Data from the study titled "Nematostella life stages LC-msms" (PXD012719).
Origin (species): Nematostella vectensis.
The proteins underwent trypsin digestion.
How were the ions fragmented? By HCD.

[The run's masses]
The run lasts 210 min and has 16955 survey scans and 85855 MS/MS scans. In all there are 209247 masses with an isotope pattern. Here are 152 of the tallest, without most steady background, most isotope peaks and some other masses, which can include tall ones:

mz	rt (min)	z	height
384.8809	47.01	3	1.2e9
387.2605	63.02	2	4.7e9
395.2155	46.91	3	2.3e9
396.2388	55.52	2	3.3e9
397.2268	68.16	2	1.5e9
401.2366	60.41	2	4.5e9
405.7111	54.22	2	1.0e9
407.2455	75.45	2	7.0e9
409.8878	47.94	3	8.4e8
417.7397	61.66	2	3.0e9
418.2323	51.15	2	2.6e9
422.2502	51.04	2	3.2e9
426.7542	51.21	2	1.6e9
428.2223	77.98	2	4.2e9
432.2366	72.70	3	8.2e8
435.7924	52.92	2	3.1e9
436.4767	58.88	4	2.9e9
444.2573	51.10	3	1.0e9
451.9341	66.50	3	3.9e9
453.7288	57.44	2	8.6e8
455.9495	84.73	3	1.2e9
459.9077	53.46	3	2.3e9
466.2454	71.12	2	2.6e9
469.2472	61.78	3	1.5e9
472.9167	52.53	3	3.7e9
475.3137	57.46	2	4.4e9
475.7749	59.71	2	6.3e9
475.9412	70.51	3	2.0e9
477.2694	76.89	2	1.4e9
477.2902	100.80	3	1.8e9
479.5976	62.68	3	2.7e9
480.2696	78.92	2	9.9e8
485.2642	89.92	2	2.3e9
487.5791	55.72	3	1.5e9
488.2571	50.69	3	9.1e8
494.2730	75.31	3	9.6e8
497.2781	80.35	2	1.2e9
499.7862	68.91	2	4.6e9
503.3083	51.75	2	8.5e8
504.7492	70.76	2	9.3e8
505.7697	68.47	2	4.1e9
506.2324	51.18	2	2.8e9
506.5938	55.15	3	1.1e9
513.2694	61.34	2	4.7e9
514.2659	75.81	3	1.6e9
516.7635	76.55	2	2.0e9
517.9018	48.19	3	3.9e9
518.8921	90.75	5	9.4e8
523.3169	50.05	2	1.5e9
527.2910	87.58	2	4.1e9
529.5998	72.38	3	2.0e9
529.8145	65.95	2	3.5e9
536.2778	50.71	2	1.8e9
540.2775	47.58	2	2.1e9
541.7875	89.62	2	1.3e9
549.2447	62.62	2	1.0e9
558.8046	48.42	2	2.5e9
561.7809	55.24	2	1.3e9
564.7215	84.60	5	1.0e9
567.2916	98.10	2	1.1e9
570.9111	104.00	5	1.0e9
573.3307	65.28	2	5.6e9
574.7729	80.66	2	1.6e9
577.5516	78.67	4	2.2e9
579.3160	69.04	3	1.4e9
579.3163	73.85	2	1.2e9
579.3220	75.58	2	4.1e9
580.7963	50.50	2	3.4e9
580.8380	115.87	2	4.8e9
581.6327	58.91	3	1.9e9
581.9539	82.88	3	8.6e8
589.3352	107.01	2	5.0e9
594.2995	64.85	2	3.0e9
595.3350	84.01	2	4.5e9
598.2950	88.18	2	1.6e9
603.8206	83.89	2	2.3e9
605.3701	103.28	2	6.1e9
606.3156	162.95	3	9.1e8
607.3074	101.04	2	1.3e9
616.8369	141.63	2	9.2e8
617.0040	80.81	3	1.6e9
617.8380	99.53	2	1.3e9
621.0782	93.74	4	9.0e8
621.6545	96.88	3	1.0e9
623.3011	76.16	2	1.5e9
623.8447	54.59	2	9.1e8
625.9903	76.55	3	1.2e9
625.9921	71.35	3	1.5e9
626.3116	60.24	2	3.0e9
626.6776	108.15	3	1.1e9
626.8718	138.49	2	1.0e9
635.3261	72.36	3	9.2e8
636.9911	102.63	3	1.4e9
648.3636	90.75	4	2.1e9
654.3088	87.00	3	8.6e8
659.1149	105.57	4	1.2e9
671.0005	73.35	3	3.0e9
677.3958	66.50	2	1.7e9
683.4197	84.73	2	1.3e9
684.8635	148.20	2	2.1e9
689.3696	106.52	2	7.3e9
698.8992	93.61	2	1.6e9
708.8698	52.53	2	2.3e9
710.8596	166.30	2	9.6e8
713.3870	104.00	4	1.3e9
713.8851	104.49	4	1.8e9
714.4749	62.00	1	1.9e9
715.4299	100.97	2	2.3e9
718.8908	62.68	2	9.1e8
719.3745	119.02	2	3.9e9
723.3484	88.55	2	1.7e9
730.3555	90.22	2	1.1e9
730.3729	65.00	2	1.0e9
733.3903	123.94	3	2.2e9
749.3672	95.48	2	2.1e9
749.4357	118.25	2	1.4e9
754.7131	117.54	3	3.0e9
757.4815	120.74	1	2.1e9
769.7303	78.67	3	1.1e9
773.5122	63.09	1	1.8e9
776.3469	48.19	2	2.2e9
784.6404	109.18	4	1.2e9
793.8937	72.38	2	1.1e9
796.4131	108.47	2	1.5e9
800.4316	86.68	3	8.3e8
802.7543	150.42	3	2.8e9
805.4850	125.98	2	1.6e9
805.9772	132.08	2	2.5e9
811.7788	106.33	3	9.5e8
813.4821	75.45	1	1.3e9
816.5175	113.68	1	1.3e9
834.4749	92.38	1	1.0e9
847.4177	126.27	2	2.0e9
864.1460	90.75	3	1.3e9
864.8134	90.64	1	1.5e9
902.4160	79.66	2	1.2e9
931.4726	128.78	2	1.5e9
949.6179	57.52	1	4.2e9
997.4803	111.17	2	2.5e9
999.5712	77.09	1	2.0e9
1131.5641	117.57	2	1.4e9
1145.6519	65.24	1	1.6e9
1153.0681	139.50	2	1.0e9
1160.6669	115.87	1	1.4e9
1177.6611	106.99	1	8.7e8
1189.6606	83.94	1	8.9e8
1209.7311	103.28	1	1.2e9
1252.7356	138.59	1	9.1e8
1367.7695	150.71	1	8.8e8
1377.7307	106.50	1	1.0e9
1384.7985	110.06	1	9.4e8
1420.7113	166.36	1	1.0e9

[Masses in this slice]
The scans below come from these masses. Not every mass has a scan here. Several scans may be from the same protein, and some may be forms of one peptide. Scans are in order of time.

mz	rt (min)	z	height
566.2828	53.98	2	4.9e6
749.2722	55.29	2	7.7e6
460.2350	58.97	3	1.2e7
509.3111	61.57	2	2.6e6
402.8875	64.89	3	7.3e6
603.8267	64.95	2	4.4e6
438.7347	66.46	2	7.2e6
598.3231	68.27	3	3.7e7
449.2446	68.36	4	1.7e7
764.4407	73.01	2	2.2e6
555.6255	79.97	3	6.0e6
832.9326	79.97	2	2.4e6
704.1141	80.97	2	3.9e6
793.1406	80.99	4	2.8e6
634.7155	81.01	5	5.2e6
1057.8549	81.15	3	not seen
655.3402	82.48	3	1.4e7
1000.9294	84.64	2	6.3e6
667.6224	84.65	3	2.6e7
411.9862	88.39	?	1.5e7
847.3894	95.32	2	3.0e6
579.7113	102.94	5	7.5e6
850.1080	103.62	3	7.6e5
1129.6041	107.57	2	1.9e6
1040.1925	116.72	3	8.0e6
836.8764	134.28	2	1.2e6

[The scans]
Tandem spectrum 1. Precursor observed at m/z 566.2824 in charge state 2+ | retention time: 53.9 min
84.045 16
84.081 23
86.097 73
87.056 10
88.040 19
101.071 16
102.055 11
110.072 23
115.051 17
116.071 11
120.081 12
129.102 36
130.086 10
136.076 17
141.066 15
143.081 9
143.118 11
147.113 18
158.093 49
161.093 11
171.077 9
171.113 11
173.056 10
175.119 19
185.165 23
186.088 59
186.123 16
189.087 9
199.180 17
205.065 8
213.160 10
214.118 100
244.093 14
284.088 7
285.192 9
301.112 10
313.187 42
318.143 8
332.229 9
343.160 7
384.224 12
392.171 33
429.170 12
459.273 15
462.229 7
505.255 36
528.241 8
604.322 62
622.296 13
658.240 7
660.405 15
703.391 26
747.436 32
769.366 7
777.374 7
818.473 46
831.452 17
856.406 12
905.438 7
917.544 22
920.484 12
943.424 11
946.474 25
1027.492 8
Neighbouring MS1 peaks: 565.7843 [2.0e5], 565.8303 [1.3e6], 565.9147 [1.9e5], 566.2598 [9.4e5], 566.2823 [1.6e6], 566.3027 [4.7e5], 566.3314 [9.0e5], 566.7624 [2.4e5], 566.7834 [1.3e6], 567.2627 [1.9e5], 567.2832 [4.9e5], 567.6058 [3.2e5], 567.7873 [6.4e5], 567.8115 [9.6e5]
Possible peptides:
#1 NADQVVLGC(+57.02)R [0.99]
Fragment matches: 175.119 [y1+]; 392.171 [y3+]; 505.255 [y4+]; 604.322 [y5+]; 703.391 [y6+]; 831.452 [y7+]; 946.474 [y8+]; 186.088 [b2+]; 301.112 [b3+]; 429.170 [b4+]; 528.241 [b5+]; 284.088 [b3-NH3+]; 87.056 [a1+]; 158.093 [a2+]; 343.160 [internal-DQV]; 84.045 [Q-NH3 immonium]; 86.097 [L/I immonium]; 88.040 [D immonium]; 101.071 [Q immonium]

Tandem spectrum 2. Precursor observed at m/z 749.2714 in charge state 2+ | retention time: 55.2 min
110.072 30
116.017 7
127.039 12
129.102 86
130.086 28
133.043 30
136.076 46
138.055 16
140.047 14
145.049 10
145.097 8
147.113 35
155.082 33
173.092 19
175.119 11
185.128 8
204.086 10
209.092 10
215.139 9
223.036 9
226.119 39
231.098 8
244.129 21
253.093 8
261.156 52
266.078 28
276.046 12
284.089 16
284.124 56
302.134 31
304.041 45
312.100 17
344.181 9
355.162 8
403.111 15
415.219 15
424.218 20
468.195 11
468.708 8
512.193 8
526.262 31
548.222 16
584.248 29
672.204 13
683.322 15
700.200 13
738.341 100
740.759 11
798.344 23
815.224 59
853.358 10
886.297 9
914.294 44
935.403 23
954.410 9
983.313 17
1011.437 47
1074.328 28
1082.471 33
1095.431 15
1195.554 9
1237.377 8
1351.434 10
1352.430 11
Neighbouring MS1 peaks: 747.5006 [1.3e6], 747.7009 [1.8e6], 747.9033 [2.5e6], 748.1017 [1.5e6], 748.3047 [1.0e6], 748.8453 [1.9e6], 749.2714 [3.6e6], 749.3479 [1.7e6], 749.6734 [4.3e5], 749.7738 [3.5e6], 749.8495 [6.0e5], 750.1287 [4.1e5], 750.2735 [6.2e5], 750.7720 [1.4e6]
Possible peptides:
#1 C(+39.99)C(+57.02)VC(+57.02)HDVC(+57.02)YNK [0.90]
Fragment matches: 147.113 [y1+]; 261.156 [y2+]; 424.218 [y3+]; 584.248 [y4+]; 683.322 [y5+]; 798.344 [y6+]; 935.403 [y7+]; 1095.431 [y8+]; 548.222 [y8++]; 304.041 [b2+]; 403.111 [b3+]; 700.200 [b5+]; 815.224 [b6+]; 914.294 [b7+]; 1074.328 [b8+]; 1237.377 [b9+]; 1351.434 [b10+]; 129.102 [y1-H2O+]; 130.086 [y1-NH3+]; 244.129 [y2-NH3+]; 116.017 [a1+]; 276.046 [a2+]; 672.204 [a5+]; 886.297 [a7+]; 740.759 [precursor-NH3++]; 253.093 [internal-HD]; 512.193 [internal-VC(+57.02)HD]; 110.072 [H immonium]; 133.043 [C(cam) immonium]; 136.076 [Y immonium]; 1352.430 [b10+ isotope]

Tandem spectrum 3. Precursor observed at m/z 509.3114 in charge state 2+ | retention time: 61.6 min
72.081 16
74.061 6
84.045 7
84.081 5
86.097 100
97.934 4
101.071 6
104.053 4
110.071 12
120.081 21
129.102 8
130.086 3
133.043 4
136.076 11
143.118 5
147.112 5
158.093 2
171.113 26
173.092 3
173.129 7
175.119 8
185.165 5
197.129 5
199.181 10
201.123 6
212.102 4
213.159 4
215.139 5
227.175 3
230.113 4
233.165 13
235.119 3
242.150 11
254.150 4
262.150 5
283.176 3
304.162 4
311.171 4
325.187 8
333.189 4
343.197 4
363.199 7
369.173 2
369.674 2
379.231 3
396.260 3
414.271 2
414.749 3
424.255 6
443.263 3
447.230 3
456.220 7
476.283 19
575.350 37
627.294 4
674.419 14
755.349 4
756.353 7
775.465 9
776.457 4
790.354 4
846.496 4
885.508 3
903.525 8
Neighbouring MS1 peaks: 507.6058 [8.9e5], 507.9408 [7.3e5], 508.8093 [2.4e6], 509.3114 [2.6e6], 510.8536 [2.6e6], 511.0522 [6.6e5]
Possible peptides:
#1 LGATVVITSR via the M+1 peak [0.99]
Fragment matches: 175.119 [y1+]; 262.150 [y2+]; 363.199 [y3+]; 476.283 [y4+]; 575.350 [y5+]; 674.419 [y6+]; 775.465 [y7+]; 846.496 [y8+]; 903.525 [y9+]; 171.113 [b2+]; 242.150 [b3+]; 343.197 [b4+]; 158.093 [y1-NH3+]; 379.231 [y7-H2O++]; 414.749 [y8-H2O++]; 885.508 [y9-H2O+]; 443.263 [y9-H2O++]; 325.187 [b4-H2O+]; 424.255 [b5-H2O+]; 143.118 [a2+]; 173.092 [internal-AT]; 173.129 [internal-TV-CO]; 185.165 [internal-VI-CO]; 197.129 [internal-IT-H2O]; 201.123 [internal-TV]; 212.102 [internal-GAT-H2O]; 213.159 [internal-VI]; 215.139 [internal-IT]; 230.113 [internal-GAT]; 72.081 [V immonium]; 74.061 [T immonium]; 86.097 [L/I immonium]

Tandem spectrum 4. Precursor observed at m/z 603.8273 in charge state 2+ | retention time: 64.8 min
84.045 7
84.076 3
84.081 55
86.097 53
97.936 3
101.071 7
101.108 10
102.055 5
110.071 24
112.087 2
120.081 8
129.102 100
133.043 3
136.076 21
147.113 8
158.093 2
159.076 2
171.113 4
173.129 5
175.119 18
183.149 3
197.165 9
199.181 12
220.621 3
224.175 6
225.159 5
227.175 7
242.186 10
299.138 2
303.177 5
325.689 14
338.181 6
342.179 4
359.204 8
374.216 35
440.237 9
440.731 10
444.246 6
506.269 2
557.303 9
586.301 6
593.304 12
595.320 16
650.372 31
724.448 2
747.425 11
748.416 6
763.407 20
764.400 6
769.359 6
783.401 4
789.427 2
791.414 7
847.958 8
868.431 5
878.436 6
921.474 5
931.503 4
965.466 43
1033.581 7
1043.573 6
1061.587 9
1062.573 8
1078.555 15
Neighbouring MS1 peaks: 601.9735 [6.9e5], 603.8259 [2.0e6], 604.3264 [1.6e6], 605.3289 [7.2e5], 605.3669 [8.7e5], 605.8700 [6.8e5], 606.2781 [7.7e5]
Possible peptides:
#1 KLSDGLSFPSR [0.75]
#2 other [0.25]
Fragment matches: 175.119 [y1+]; 359.204 [y3+]; 506.269 [y4+]; 593.304 [y5+]; 763.407 [y7+]; 878.436 [y8+]; 965.466 [y9+]; 1078.555 [y10+]; 242.186 [b2+]; 444.246 [b4+]; 158.093 [y1-NH3+]; 342.179 [y3-NH3+]; 224.175 [b2-H2O+]; 225.159 [b2-NH3+]; 101.108 [a1+]; 595.320 [precursor-NH3++]; 84.081 [K-NH3 immonium]; 86.097 [L/I immonium]; 112.087 [R-NH3 immonium]; 120.081 [F immonium]

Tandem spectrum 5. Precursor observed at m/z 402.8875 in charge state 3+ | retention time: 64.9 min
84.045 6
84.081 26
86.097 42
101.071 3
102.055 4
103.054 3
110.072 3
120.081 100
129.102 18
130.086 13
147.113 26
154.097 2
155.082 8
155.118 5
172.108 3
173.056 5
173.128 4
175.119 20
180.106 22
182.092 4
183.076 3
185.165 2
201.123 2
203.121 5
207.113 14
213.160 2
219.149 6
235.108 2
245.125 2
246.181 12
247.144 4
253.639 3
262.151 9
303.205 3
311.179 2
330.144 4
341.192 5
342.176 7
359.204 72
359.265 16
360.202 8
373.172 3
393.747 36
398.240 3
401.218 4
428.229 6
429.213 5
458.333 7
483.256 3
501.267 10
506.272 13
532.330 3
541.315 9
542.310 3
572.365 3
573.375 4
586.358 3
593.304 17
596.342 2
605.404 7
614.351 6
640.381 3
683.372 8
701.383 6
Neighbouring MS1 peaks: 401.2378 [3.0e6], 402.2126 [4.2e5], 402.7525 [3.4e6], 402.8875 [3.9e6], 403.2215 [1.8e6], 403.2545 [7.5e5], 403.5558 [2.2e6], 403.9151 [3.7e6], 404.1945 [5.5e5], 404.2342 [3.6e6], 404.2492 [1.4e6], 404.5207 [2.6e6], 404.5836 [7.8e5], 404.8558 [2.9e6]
Possible peptides:
#1 KLSDGLSFPSR [0.75]
#2 other [0.25]
Fragment matches: 175.119 [y1+]; 262.151 [y2+]; 359.204 [y3+]; 180.106 [y3++]; 506.272 [y4+]; 253.639 [y4++]; 593.304 [y5+]; 501.267 [b5+]; 614.351 [b6+]; 701.383 [b7+]; 245.125 [y2-NH3+]; 341.192 [y3-H2O+]; 342.176 [y3-NH3+]; 483.256 [b5-H2O+]; 596.342 [b6-H2O+]; 683.372 [b7-H2O+]; 586.358 [a6+]; 173.056 [internal-DG]; 173.128 [internal-LS-CO]; 201.123 [internal-LS]; 207.113 [internal-SF-CO]; 235.108 [internal-SF]; 373.172 [internal-LSDG]; 84.081 [K-NH3 immonium]; 86.097 [L/I immonium]; 120.081 [F immonium]

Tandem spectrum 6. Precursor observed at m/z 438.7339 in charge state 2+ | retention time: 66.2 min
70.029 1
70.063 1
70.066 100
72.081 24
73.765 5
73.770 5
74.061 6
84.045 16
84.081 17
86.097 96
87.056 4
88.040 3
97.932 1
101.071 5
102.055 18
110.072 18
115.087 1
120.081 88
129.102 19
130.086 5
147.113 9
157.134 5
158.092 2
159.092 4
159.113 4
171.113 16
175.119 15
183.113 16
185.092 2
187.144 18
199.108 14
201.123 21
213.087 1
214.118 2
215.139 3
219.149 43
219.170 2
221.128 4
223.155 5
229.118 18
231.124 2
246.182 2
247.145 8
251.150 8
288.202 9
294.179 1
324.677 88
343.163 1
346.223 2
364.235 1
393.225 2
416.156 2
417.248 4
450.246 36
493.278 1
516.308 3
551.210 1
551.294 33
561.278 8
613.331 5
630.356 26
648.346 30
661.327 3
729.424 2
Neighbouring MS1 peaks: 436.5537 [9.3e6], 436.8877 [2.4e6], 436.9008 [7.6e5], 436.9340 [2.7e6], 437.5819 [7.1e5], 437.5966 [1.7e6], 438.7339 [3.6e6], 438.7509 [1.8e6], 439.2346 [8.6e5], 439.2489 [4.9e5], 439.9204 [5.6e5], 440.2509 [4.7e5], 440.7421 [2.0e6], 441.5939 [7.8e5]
Possible peptides:
#1 LDPTGAFR [0.98]
Fragment matches: 175.119 [y1+]; 393.225 [y3+]; 450.246 [y4+]; 551.294 [y5+]; 648.346 [y6+]; 324.677 [y6++]; 229.118 [b2+]; 158.092 [y1-NH3+]; 201.123 [a2+]; 171.113 [internal-PT-CO]; 185.092 [internal-DP-CO]; 199.108 [internal-PT]; 213.087 [internal-DP]; 70.066 [P immonium]; 74.061 [T immonium]; 86.097 [L/I immonium]; 88.040 [D immonium]; 120.081 [F immonium]

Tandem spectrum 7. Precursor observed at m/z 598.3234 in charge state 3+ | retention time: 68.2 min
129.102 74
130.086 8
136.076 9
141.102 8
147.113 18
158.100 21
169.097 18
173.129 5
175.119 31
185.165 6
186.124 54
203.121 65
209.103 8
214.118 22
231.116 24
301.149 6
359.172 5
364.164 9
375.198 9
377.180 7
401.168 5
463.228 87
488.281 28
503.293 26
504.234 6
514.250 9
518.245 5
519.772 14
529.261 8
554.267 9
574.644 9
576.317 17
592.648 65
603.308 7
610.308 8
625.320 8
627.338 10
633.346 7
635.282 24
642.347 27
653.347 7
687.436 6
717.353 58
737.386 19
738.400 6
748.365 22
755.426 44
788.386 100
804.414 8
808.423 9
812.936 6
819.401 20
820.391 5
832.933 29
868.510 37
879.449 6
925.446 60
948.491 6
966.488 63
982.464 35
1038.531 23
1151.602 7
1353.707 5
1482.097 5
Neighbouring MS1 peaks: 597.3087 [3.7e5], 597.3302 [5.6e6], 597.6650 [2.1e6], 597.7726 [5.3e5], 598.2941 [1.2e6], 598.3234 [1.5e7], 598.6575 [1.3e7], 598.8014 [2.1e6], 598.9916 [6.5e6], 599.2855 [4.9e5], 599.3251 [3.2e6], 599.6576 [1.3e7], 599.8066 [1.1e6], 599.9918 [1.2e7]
Possible peptides:
#1 KGDEVLLIHANDIAER [0.99]
Fragment matches: 175.119 [y1+]; 375.198 [y3+]; 488.281 [y4+]; 603.308 [y5+]; 717.353 [y6+]; 788.386 [y7+]; 925.446 [y8+]; 463.228 [y8++]; 1038.531 [y9+]; 519.772 [y9++]; 1151.602 [y10+]; 576.317 [y10++]; 804.414 [y14++]; 832.933 [y15++]; 186.124 [b2+]; 301.149 [b3+]; 529.261 [b5+]; 642.347 [b6+]; 755.426 [b7+]; 868.510 [b8+]; 503.293 [b9++]; 653.347 [b12++]; 169.097 [b2-NH3+]; 625.320 [b6-NH3+]; 738.400 [b7-NH3+]; 592.648 [precursor-NH3+++]; 209.103 [internal-HA]; 401.168 [internal-GDEV]

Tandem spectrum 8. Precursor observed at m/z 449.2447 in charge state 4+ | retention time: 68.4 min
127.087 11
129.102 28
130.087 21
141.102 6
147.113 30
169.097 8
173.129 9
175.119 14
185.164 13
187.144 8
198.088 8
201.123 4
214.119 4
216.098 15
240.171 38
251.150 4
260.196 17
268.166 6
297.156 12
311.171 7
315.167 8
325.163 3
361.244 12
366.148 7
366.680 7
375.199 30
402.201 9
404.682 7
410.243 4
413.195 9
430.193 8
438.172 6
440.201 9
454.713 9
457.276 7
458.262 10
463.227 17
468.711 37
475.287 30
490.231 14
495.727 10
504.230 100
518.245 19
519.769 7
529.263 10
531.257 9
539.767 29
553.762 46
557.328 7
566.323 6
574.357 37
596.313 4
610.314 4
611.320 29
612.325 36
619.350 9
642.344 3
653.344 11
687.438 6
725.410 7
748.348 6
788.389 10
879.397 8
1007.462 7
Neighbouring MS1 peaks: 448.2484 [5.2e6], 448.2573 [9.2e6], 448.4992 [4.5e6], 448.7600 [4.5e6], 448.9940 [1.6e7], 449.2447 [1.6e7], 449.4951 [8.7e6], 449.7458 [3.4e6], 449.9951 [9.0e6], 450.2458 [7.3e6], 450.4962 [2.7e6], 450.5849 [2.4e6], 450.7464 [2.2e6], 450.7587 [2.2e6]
Possible peptides:
#1 KGDEVLLIHANDIAER via the M+1 peak [0.90]
Fragment matches: 175.119 [y1+]; 375.199 [y3+]; 788.389 [y7+]; 463.227 [y8++]; 519.769 [y9++]; 430.193 [b4+]; 529.263 [b5+]; 642.344 [b6+]; 653.344 [b12++]; 454.713 [y8-NH3++]; 169.097 [b2-NH3+]; 402.201 [a4+]

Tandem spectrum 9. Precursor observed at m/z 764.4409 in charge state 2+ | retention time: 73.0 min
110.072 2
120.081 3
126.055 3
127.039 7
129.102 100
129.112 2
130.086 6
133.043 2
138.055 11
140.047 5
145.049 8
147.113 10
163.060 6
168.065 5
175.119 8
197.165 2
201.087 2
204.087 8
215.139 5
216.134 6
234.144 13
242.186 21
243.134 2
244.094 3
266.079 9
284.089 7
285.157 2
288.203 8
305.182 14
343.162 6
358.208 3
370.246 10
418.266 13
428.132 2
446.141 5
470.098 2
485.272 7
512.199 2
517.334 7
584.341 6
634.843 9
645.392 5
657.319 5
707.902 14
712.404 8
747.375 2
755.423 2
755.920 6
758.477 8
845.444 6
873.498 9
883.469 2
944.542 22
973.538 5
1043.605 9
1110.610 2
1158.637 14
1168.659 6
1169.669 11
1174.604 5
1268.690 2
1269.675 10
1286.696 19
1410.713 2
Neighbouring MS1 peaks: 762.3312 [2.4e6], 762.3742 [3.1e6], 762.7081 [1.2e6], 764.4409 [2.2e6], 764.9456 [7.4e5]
Possible peptides:
#1 LKQDVADLQVLASK [0.75]
#2 other [0.25]
Fragment matches: 147.113 [y1+]; 234.144 [y2+]; 305.182 [y3+]; 418.266 [y4+]; 517.334 [y5+]; 645.392 [y6+]; 758.477 [y7+]; 873.498 [y8+]; 944.542 [y9+]; 1043.605 [y10+]; 1158.637 [y11+]; 1286.696 [y12+]; 707.902 [y13++]; 242.186 [b2+]; 370.246 [b3+]; 485.272 [b4+]; 584.341 [b5+]; 1110.610 [b10+]; 129.102 [y1-H2O+]; 130.086 [y1-NH3+]; 216.134 [y2-H2O+]; 1268.690 [y12-H2O+]; 1269.675 [y12-NH3+]; 634.843 [y12-H2O++]; 755.920 [precursor-NH3++]; 244.094 [internal-QD]; 343.162 [internal-QDV]

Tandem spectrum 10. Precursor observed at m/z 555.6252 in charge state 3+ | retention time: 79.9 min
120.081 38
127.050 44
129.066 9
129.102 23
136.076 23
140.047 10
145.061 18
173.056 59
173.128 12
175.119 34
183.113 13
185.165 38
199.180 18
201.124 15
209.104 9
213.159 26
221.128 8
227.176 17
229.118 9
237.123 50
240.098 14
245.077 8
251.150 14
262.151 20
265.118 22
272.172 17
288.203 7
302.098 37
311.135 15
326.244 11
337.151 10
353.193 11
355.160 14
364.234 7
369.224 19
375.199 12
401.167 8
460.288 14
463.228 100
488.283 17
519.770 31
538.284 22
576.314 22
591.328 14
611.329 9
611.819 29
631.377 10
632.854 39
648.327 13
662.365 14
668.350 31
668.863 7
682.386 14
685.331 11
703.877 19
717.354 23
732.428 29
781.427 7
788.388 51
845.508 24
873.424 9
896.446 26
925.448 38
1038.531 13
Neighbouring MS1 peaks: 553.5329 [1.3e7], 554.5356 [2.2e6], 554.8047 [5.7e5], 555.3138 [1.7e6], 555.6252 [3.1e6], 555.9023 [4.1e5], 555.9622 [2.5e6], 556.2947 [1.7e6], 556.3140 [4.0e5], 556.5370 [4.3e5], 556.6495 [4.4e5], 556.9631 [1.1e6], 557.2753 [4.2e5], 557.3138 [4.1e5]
Compared with scan 7, the neutral mass is about 128.09 Da lighter. Recurring here: that scan's y4+, y6+, y7+, y8+, y8++, y9+, y9++ and y10++. Moved by the same mass: that scan's b3+ to 173.056 (b2+ here), b5+ to 401.167 (b4+ here).
Possible peptides:
#1 GDEVLLIHANDIAER [0.99]
Fragment matches: 175.119 [y1+]; 375.199 [y3+]; 488.283 [y4+]; 717.354 [y6+]; 788.388 [y7+]; 925.448 [y8+]; 463.228 [y8++]; 1038.531 [y9+]; 519.770 [y9++]; 576.314 [y10++]; 632.854 [y11++]; 682.386 [y12++]; 173.056 [b2+]; 302.098 [b3+]; 401.167 [b4+]; 145.061 [a2+]; 326.244 [internal-VLL]; 364.234 [internal-LIH]

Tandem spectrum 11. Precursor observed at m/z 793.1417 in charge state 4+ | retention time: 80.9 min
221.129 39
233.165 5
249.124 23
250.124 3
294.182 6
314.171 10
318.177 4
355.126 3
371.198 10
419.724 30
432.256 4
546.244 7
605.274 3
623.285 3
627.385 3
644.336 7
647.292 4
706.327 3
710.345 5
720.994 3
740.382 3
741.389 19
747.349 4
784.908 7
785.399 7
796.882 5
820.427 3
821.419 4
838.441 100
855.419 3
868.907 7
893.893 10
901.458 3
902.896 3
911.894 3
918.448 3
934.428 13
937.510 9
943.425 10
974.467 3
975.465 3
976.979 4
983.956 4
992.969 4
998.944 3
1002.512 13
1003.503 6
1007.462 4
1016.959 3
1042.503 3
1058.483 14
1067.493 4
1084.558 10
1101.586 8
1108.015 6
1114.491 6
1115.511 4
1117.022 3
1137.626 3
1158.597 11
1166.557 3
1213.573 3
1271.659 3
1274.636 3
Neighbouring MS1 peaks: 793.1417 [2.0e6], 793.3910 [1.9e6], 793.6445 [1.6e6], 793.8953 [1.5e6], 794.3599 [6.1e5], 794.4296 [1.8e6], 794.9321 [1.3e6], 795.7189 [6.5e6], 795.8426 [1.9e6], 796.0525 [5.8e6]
Possible peptides:
#1 TFMGSVSEYC(+57.02)IHHATTPITVVPPPDREK [0.90]
Fragment matches: 432.256 [y3+]; 644.336 [y5+]; 741.389 [y6+]; 371.198 [y6++]; 838.441 [y7+]; 419.724 [y7++]; 937.510 [y8+]; 1137.626 [y10+]; 1084.558 [y19++]; 249.124 [b2+]; 623.285 [b6+]; 911.894 [b16++]; 1016.959 [b18++]; 1067.493 [b19++]; 1117.022 [b20++]; 1166.557 [b21++]; 820.427 [y7-H2O+]; 821.419 [y7-NH3+]; 605.274 [b6-H2O+]; 902.896 [b16-H2O++]; 1058.483 [b19-H2O++]; 1108.015 [b20-H2O++]; 221.129 [a2+]; 294.182 [internal-VPP]

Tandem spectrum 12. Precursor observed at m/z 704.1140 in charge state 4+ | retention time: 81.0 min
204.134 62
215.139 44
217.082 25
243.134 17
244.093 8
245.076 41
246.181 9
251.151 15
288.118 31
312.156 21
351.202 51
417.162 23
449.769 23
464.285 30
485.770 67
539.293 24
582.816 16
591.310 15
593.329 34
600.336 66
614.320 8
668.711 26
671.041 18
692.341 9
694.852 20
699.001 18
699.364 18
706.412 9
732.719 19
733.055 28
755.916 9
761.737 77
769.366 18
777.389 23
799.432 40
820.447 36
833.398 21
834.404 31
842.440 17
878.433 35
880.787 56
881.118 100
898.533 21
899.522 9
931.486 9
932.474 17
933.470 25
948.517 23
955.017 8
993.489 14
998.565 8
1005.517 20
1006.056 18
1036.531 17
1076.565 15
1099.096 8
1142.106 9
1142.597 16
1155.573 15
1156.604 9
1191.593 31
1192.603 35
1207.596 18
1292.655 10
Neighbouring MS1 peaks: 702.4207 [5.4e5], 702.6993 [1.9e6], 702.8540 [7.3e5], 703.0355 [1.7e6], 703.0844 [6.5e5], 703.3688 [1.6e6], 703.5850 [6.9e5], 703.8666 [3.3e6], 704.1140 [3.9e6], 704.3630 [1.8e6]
Possible peptides:
#1 TADEISGETGNKVIAVAADVRDPEQVK via the M+1 peak [0.95]
Fragment matches: 246.181 [y2+]; 600.336 [y5+]; 485.770 [y8++]; 1156.604 [y10+]; 614.320 [y11++]; 699.364 [y13++]; 755.916 [y14++]; 955.017 [y18++]; 732.719 [y21+++]; 1142.106 [y22++]; 761.737 [y22+++]; 799.432 [y23+++]; 842.440 [y24+++]; 880.787 [y25+++]; 288.118 [b3+]; 417.162 [b4+]; 1155.573 [b23++]; 733.055 [y21+++ isotope]; 881.118 [y25+++ isotope]

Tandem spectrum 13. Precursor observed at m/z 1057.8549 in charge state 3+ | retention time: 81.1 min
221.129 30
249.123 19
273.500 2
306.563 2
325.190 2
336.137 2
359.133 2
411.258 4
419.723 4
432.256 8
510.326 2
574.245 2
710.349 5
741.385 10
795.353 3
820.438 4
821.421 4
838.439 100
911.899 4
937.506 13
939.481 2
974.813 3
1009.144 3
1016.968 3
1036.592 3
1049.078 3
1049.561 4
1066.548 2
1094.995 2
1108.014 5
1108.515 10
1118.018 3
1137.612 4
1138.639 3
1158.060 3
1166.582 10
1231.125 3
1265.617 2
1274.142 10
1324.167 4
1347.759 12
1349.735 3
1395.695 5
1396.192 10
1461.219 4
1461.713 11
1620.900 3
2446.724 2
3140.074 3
Possible peptides:
#1 TFMGSVSEYC(+57.02)IHHATTPITVVPPPDREK via the M+2 peak [0.90]
Fragment matches: 432.256 [y3+]; 741.385 [y6+]; 838.439 [y7+]; 419.723 [y7++]; 937.506 [y8+]; 1036.592 [y9+]; 1137.612 [y10+]; 1347.759 [y12+]; 1620.900 [y15+]; 1274.142 [y22++]; 1395.695 [y25++]; 1461.219 [y26++]; 249.123 [b2+]; 911.899 [b16++]; 1016.968 [b18++]; 820.438 [y7-H2O+]; 821.421 [y7-NH3+]; 939.481 [y17-NH3++]; 1265.617 [y22-NH3++]; 1108.014 [b20-H2O++]; 221.129 [a2+]; 336.137 [internal-FMG]; 411.258 [internal-PITV]; 510.326 [internal-PITVV]; 574.245 [internal-YC(+57.02)IH]; 1108.515 [b20-H2O++ isotope]; 1396.192 [y25++ isotope]; 1461.713 [y26++ isotope]

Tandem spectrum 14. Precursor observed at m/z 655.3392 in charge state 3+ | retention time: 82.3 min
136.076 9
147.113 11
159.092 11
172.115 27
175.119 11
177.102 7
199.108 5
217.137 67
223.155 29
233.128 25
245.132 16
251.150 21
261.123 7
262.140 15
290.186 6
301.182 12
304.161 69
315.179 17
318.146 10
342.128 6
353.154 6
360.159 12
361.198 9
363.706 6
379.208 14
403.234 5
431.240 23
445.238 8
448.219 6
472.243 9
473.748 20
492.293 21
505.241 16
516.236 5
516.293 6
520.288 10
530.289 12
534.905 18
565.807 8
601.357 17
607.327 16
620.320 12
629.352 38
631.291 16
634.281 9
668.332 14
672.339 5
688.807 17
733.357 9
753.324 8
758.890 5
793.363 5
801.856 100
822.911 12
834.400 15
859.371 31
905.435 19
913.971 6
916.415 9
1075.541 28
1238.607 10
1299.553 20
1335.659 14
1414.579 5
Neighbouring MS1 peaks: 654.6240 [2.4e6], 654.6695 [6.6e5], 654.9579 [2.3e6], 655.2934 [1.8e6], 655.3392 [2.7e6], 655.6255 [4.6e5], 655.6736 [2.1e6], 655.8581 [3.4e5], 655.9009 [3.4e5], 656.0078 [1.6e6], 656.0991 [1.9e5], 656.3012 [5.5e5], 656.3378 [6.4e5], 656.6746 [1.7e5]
Possible peptides:
#1 HIQLHPYGLATVEGWDK [0.99]
Fragment matches: 147.113 [y1+]; 262.140 [y2+]; 448.219 [y3+]; 505.241 [y4+]; 634.281 [y5+]; 733.357 [y6+]; 834.400 [y7+]; 905.435 [y8+]; 1075.541 [y10+]; 1238.607 [y11+]; 1335.659 [y12+]; 668.332 [y12++]; 913.971 [y16++]; 251.150 [b2+]; 379.208 [b3+]; 492.293 [b4+]; 629.352 [b5+]; 315.179 [b5++]; 363.706 [b6++]; 445.238 [b7++]; 473.748 [b8++]; 530.289 [b9++]; 565.807 [b10++]; 361.198 [b3-H2O+]; 607.327 [b11-H2O++]; 223.155 [a2+]; 601.357 [a5+]; 233.128 [internal-PY-CO]; 261.123 [internal-PY]; 318.146 [internal-PYG]; 136.076 [Y immonium]; 159.092 [W immonium]

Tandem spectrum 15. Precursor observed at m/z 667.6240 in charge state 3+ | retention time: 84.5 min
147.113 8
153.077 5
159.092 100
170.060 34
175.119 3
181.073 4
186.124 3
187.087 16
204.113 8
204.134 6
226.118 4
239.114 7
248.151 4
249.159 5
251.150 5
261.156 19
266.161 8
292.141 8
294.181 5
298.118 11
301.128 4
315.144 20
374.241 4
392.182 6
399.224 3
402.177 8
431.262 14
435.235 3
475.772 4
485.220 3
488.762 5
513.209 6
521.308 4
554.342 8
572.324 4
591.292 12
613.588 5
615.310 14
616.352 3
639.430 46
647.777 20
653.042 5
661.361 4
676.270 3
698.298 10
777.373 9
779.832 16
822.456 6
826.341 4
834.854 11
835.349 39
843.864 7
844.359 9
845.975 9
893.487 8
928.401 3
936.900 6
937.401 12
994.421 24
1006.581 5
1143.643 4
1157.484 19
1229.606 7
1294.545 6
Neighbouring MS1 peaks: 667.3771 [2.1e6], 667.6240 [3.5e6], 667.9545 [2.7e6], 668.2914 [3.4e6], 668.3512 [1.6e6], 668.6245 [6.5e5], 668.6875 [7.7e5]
Possible peptides:
#1 GAWQYTHYGC(+57.02)WC(+57.02)GLGGK [0.99]
Fragment matches: 147.113 [y1+]; 204.134 [y2+]; 261.156 [y3+]; 374.241 [y4+]; 431.262 [y5+]; 591.292 [y6+]; 777.373 [y7+]; 937.401 [y8+]; 994.421 [y9+]; 1157.484 [y10+]; 1294.545 [y11+]; 647.777 [y11++]; 698.298 [y12++]; 779.832 [y13++]; 843.864 [y14++]; 936.900 [y15++]; 315.144 [b3+]; 186.124 [y2-H2O+]; 834.854 [y14-H2O++]; 835.349 [y14-NH3++]; 239.114 [internal-TH]; 301.128 [internal-HY]; 402.177 [internal-YTH]; 159.092 [W immonium]; 844.359 [y14++ isotope]

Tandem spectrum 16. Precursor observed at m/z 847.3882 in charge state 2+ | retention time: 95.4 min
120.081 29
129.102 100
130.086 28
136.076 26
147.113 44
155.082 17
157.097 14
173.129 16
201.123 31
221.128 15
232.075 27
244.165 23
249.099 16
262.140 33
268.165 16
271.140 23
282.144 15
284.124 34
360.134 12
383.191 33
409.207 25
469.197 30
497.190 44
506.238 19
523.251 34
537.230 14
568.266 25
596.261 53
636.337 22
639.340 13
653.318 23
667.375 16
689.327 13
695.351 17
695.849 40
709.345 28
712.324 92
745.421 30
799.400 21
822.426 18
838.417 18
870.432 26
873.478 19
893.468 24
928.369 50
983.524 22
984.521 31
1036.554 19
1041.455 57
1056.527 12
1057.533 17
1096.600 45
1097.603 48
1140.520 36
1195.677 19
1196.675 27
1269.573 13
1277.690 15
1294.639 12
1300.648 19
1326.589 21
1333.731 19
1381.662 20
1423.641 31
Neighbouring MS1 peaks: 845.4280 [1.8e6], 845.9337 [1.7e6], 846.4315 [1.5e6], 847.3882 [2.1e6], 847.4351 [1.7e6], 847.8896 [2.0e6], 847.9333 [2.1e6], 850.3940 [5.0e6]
Possible peptides:
#1 VGNPGEVIC(+57.02)DFTEEK [0.99]
Fragment matches: 147.113 [y1+]; 506.238 [y4+]; 928.369 [y7+]; 1140.520 [y9+]; 1269.573 [y10+]; 1326.589 [y11+]; 1423.641 [y12+]; 712.324 [y12++]; 157.097 [b2+]; 271.140 [b3+]; 653.318 [b7+]; 1041.455 [b10+]; 130.086 [y1-NH3+]; 537.230 [b6-NH3+]; 129.102 [a2+]; 284.124 [internal-PGE]; 383.191 [internal-PGEV]; 120.081 [F immonium]

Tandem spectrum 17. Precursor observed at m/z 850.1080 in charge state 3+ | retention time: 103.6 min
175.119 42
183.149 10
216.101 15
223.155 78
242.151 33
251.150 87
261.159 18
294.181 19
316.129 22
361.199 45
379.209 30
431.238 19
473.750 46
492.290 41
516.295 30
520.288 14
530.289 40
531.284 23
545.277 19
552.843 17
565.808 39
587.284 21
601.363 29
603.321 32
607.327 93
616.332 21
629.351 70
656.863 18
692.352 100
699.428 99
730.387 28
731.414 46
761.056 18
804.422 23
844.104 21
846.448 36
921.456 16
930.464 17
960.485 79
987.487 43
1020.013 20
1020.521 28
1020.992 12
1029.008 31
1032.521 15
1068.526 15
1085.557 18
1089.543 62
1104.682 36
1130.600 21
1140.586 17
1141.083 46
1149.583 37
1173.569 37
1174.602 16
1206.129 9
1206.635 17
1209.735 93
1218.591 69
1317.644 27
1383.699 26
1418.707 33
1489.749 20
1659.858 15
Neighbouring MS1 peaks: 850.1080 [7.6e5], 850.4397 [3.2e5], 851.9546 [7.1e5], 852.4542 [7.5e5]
Compared with scan 14, the neutral mass is about 584.31 Da heavier. Recurring here: scan 14's b2+, b3+, b4+, b5+, b8++, b9++ and b10++. Moved by the same mass: that scan's y1+ to 731.414 (y5+ here), y2+ to 846.448 (y6+ here), y3+ to 1032.521 (y7+ here), y4+ to 1089.543 (y8+ here), y5+ to 1218.591 (y9+ here).
Possible peptides:
#1 HIQLHPYGLATVEGWDKWLER [0.99]
Fragment matches: 175.119 [y1+]; 603.321 [y4+]; 731.414 [y5+]; 846.448 [y6+]; 1032.521 [y7+]; 1089.543 [y8+]; 545.277 [y8++]; 1218.591 [y9+]; 1317.644 [y10+]; 1418.707 [y11+]; 1489.749 [y12+]; 1659.858 [y14+]; 960.485 [y16++]; 1029.008 [y17++]; 1085.557 [y18++]; 1149.583 [y19++]; 1206.129 [y20++]; 804.422 [y20+++]; 251.150 [b2+]; 379.209 [b3+]; 492.290 [b4+]; 629.351 [b5+]; 473.750 [b8++]; 530.289 [b9++]; 1130.600 [b10+]; 565.808 [b10++]; 616.332 [b11++]; 730.387 [b13++]; 1020.013 [y17-H2O++]; 1140.586 [y19-H2O++]; 1141.083 [y19-NH3++]; 361.199 [b3-H2O+]; 607.327 [b11-H2O++]; 656.863 [b12-H2O++]; 223.155 [a2+]; 844.104 [precursor-H2O+++]; 242.151 [internal-IQ]; 1020.521 [y17-H2O++ isotope]; 1206.635 [y20++ isotope]

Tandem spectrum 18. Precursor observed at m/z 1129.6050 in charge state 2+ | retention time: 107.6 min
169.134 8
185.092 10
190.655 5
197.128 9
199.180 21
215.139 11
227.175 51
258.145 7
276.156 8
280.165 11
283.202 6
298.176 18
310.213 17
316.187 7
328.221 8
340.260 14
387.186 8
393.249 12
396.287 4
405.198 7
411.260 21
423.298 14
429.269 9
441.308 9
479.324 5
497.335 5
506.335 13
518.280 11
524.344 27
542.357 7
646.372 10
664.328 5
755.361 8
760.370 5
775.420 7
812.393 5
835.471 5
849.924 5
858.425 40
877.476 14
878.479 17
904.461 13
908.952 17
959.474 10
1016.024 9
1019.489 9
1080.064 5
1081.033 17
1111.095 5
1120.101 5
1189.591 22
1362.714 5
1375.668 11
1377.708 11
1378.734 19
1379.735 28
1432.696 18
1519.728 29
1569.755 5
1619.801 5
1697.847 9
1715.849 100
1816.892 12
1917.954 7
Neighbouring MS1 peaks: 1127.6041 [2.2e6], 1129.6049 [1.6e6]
Possible peptides:
#1 LLLTTPVSGWGLDEEKLEEK via the M+1 peak [0.99]
Fragment matches: 276.156 [y2+]; 405.198 [y3+]; 518.280 [y4+]; 646.372 [y5+]; 775.420 [y6+]; 904.461 [y7+]; 1019.489 [y8+]; 1189.591 [y10+]; 1375.668 [y11+]; 1432.696 [y12+]; 1519.728 [y13+]; 760.370 [y13++]; 1715.849 [y15+]; 858.425 [y15++]; 1816.892 [y16+]; 908.952 [y16++]; 1917.954 [y17+]; 959.474 [y17++]; 1016.024 [y18++]; 227.175 [b2+]; 340.260 [b3+]; 441.308 [b4+]; 542.357 [b5+]; 258.145 [y2-H2O+]; 387.186 [y3-H2O+]; 1697.847 [y15-H2O+]; 849.924 [y15-NH3++]; 423.298 [b4-H2O+]; 524.344 [b5-H2O+]; 199.180 [a2+]; 1120.101 [precursor-H2O++]; 169.134 [internal-PV-CO]; 197.128 [internal-PV]; 215.139 [internal-LT]; 280.165 [internal-TPV-H2O]; 298.176 [internal-TPV]; 310.213 [internal-LLT-H2O]; 316.187 [internal-LTT]; 328.221 [internal-LLT]; 429.269 [internal-LLTT]

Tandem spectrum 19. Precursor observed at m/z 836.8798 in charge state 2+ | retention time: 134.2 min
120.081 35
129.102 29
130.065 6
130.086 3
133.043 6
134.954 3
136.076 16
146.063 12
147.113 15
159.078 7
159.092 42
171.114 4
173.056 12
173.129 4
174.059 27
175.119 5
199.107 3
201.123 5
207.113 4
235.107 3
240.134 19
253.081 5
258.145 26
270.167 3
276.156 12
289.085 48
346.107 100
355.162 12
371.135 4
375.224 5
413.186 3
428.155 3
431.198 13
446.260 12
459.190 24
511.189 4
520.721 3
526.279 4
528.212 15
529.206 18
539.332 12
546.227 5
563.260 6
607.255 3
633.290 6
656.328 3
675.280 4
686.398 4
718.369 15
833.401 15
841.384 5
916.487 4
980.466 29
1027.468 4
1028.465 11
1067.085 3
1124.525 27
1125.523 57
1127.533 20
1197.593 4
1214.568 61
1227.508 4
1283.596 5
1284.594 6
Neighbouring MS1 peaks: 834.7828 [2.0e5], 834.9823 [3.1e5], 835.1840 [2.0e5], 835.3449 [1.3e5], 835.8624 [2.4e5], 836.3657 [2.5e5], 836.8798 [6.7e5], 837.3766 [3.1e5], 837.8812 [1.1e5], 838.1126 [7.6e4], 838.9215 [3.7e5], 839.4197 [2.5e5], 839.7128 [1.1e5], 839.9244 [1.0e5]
Possible peptides:
#1 (+42.01)-MDGISFFDSNAAVEK [0.99]
Fragment matches: 147.113 [y1+]; 276.156 [y2+]; 375.224 [y3+]; 446.260 [y4+]; 718.369 [y7+]; 833.401 [y8+]; 980.466 [y9+]; 1127.533 [y10+]; 1214.568 [y11+]; 174.059 [b1+]; 289.085 [b2+]; 346.107 [b3+]; 459.190 [b4+]; 546.227 [b5+]; 1227.508 [b11+]; 129.102 [y1-H2O+]; 130.086 [y1-NH3+]; 258.145 [y2-H2O+]; 528.212 [b5-H2O+]; 675.280 [b6-H2O+]; 146.063 [a1+]; 431.198 [a4+]; 171.114 [internal-GI]; 173.056 [internal-DG]; 173.129 [internal-IS-CO]; 201.123 [internal-IS]; 207.113 [internal-SF-CO]; 235.107 [internal-SF]; 120.081 [F immonium]

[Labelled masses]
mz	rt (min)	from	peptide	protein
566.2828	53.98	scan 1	NADQVVLGC(+57.02)R	UspA domain-containing protein (A7SNQ5)
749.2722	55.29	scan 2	C(+39.99)C(+57.02)VC(+57.02)HDVC(+57.02)YNK	Phospholipase A2-like central domain-containing protein (A7S5K1)
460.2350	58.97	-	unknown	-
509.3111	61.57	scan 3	LGATVVITSR via the M+1 peak	2,4-dienoyl-CoA reductase, mitochondrial (A7SLI5)
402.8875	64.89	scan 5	KLSDGLSFPSR (uncertain)	-
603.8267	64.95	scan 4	KLSDGLSFPSR (uncertain)	-
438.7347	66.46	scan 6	LDPTGAFR	2,4-dienoyl-CoA reductase, mitochondrial (A7SLI5)
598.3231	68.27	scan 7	KGDEVLLIHANDIAER	UspA domain-containing protein (A7SNQ5)
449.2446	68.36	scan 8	KGDEVLLIHANDIAER via the M+1 peak	UspA domain-containing protein (A7SNQ5)
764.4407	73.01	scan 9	LKQDVADLQVLASK (uncertain)	-
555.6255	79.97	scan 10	GDEVLLIHANDIAER	UspA domain-containing protein (A7SNQ5)
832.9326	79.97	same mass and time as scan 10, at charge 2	GDEVLLIHANDIAER	UspA domain-containing protein (A7SNQ5)
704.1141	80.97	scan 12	TADEISGETGNKVIAVAADVRDPEQVK via the M+1 peak	2,4-dienoyl-CoA reductase, mitochondrial (A7SLI5)
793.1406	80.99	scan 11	TFMGSVSEYC(+57.02)IHHATTPITVVPPPDREK	UspA domain-containing protein (A7SNQ5)
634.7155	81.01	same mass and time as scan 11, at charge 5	TFMGSVSEYC(+57.02)IHHATTPITVVPPPDREK	UspA domain-containing protein (A7SNQ5)
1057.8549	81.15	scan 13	TFMGSVSEYC(+57.02)IHHATTPITVVPPPDREK via the M+2 peak	UspA domain-containing protein (A7SNQ5)
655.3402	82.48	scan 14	HIQLHPYGLATVEGWDK	UspA domain-containing protein (A7SNQ5)
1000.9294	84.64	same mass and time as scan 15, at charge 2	GAWQYTHYGC(+57.02)WC(+57.02)GLGGK	Phospholipase A2-like central domain-containing protein (A7S5K1)
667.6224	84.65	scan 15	GAWQYTHYGC(+57.02)WC(+57.02)GLGGK	Phospholipase A2-like central domain-containing protein (A7S5K1)
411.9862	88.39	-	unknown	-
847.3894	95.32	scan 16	VGNPGEVIC(+57.02)DFTEEK	UspA domain-containing protein (A7SNQ5)
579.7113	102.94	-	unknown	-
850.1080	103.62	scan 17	HIQLHPYGLATVEGWDKWLER	UspA domain-containing protein (A7SNQ5)
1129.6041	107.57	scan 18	LLLTTPVSGWGLDEEKLEEK via the M+1 peak	Methyltransferase domain-containing protein (A7SY09)
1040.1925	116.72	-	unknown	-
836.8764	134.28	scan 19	(+42.01)-MDGISFFDSNAAVEK	Methyltransferase domain-containing protein (A7SY09)

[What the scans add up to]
- Scans 1, 7, 8, 10, 11, 13, 14, 16 and 17: 7 peptides of UspA domain-containing protein (NEMVEDRAFT_v1g237392, A7SNQ5). These scans cover residues 34-70, 99-123 and 131-158 of its 169 residues.
- Scans 2 and 15: 2 peptides of Phospholipase A2-like central domain-containing protein (NEMVEDRAFT_v1g105508, A7S5K1). These scans cover residues 31-47 and 57-67 of its 138 residues.
- Scans 3, 6 and 12: 3 peptides of 2,4-dienoyl-CoA reductase, mitochondrial (NEMVEDRAFT_v1g235656, A7SLI5). These scans cover residues 79-88, 96-122 and 249-256 of its 332 residues.
- Scans 18 and 19: 2 peptides of Methyltransferase domain-containing protein (NEMVEDRAFT_v1g248028, A7SY09). These scans cover residues 1-15 and 196-215 of its 252 residues.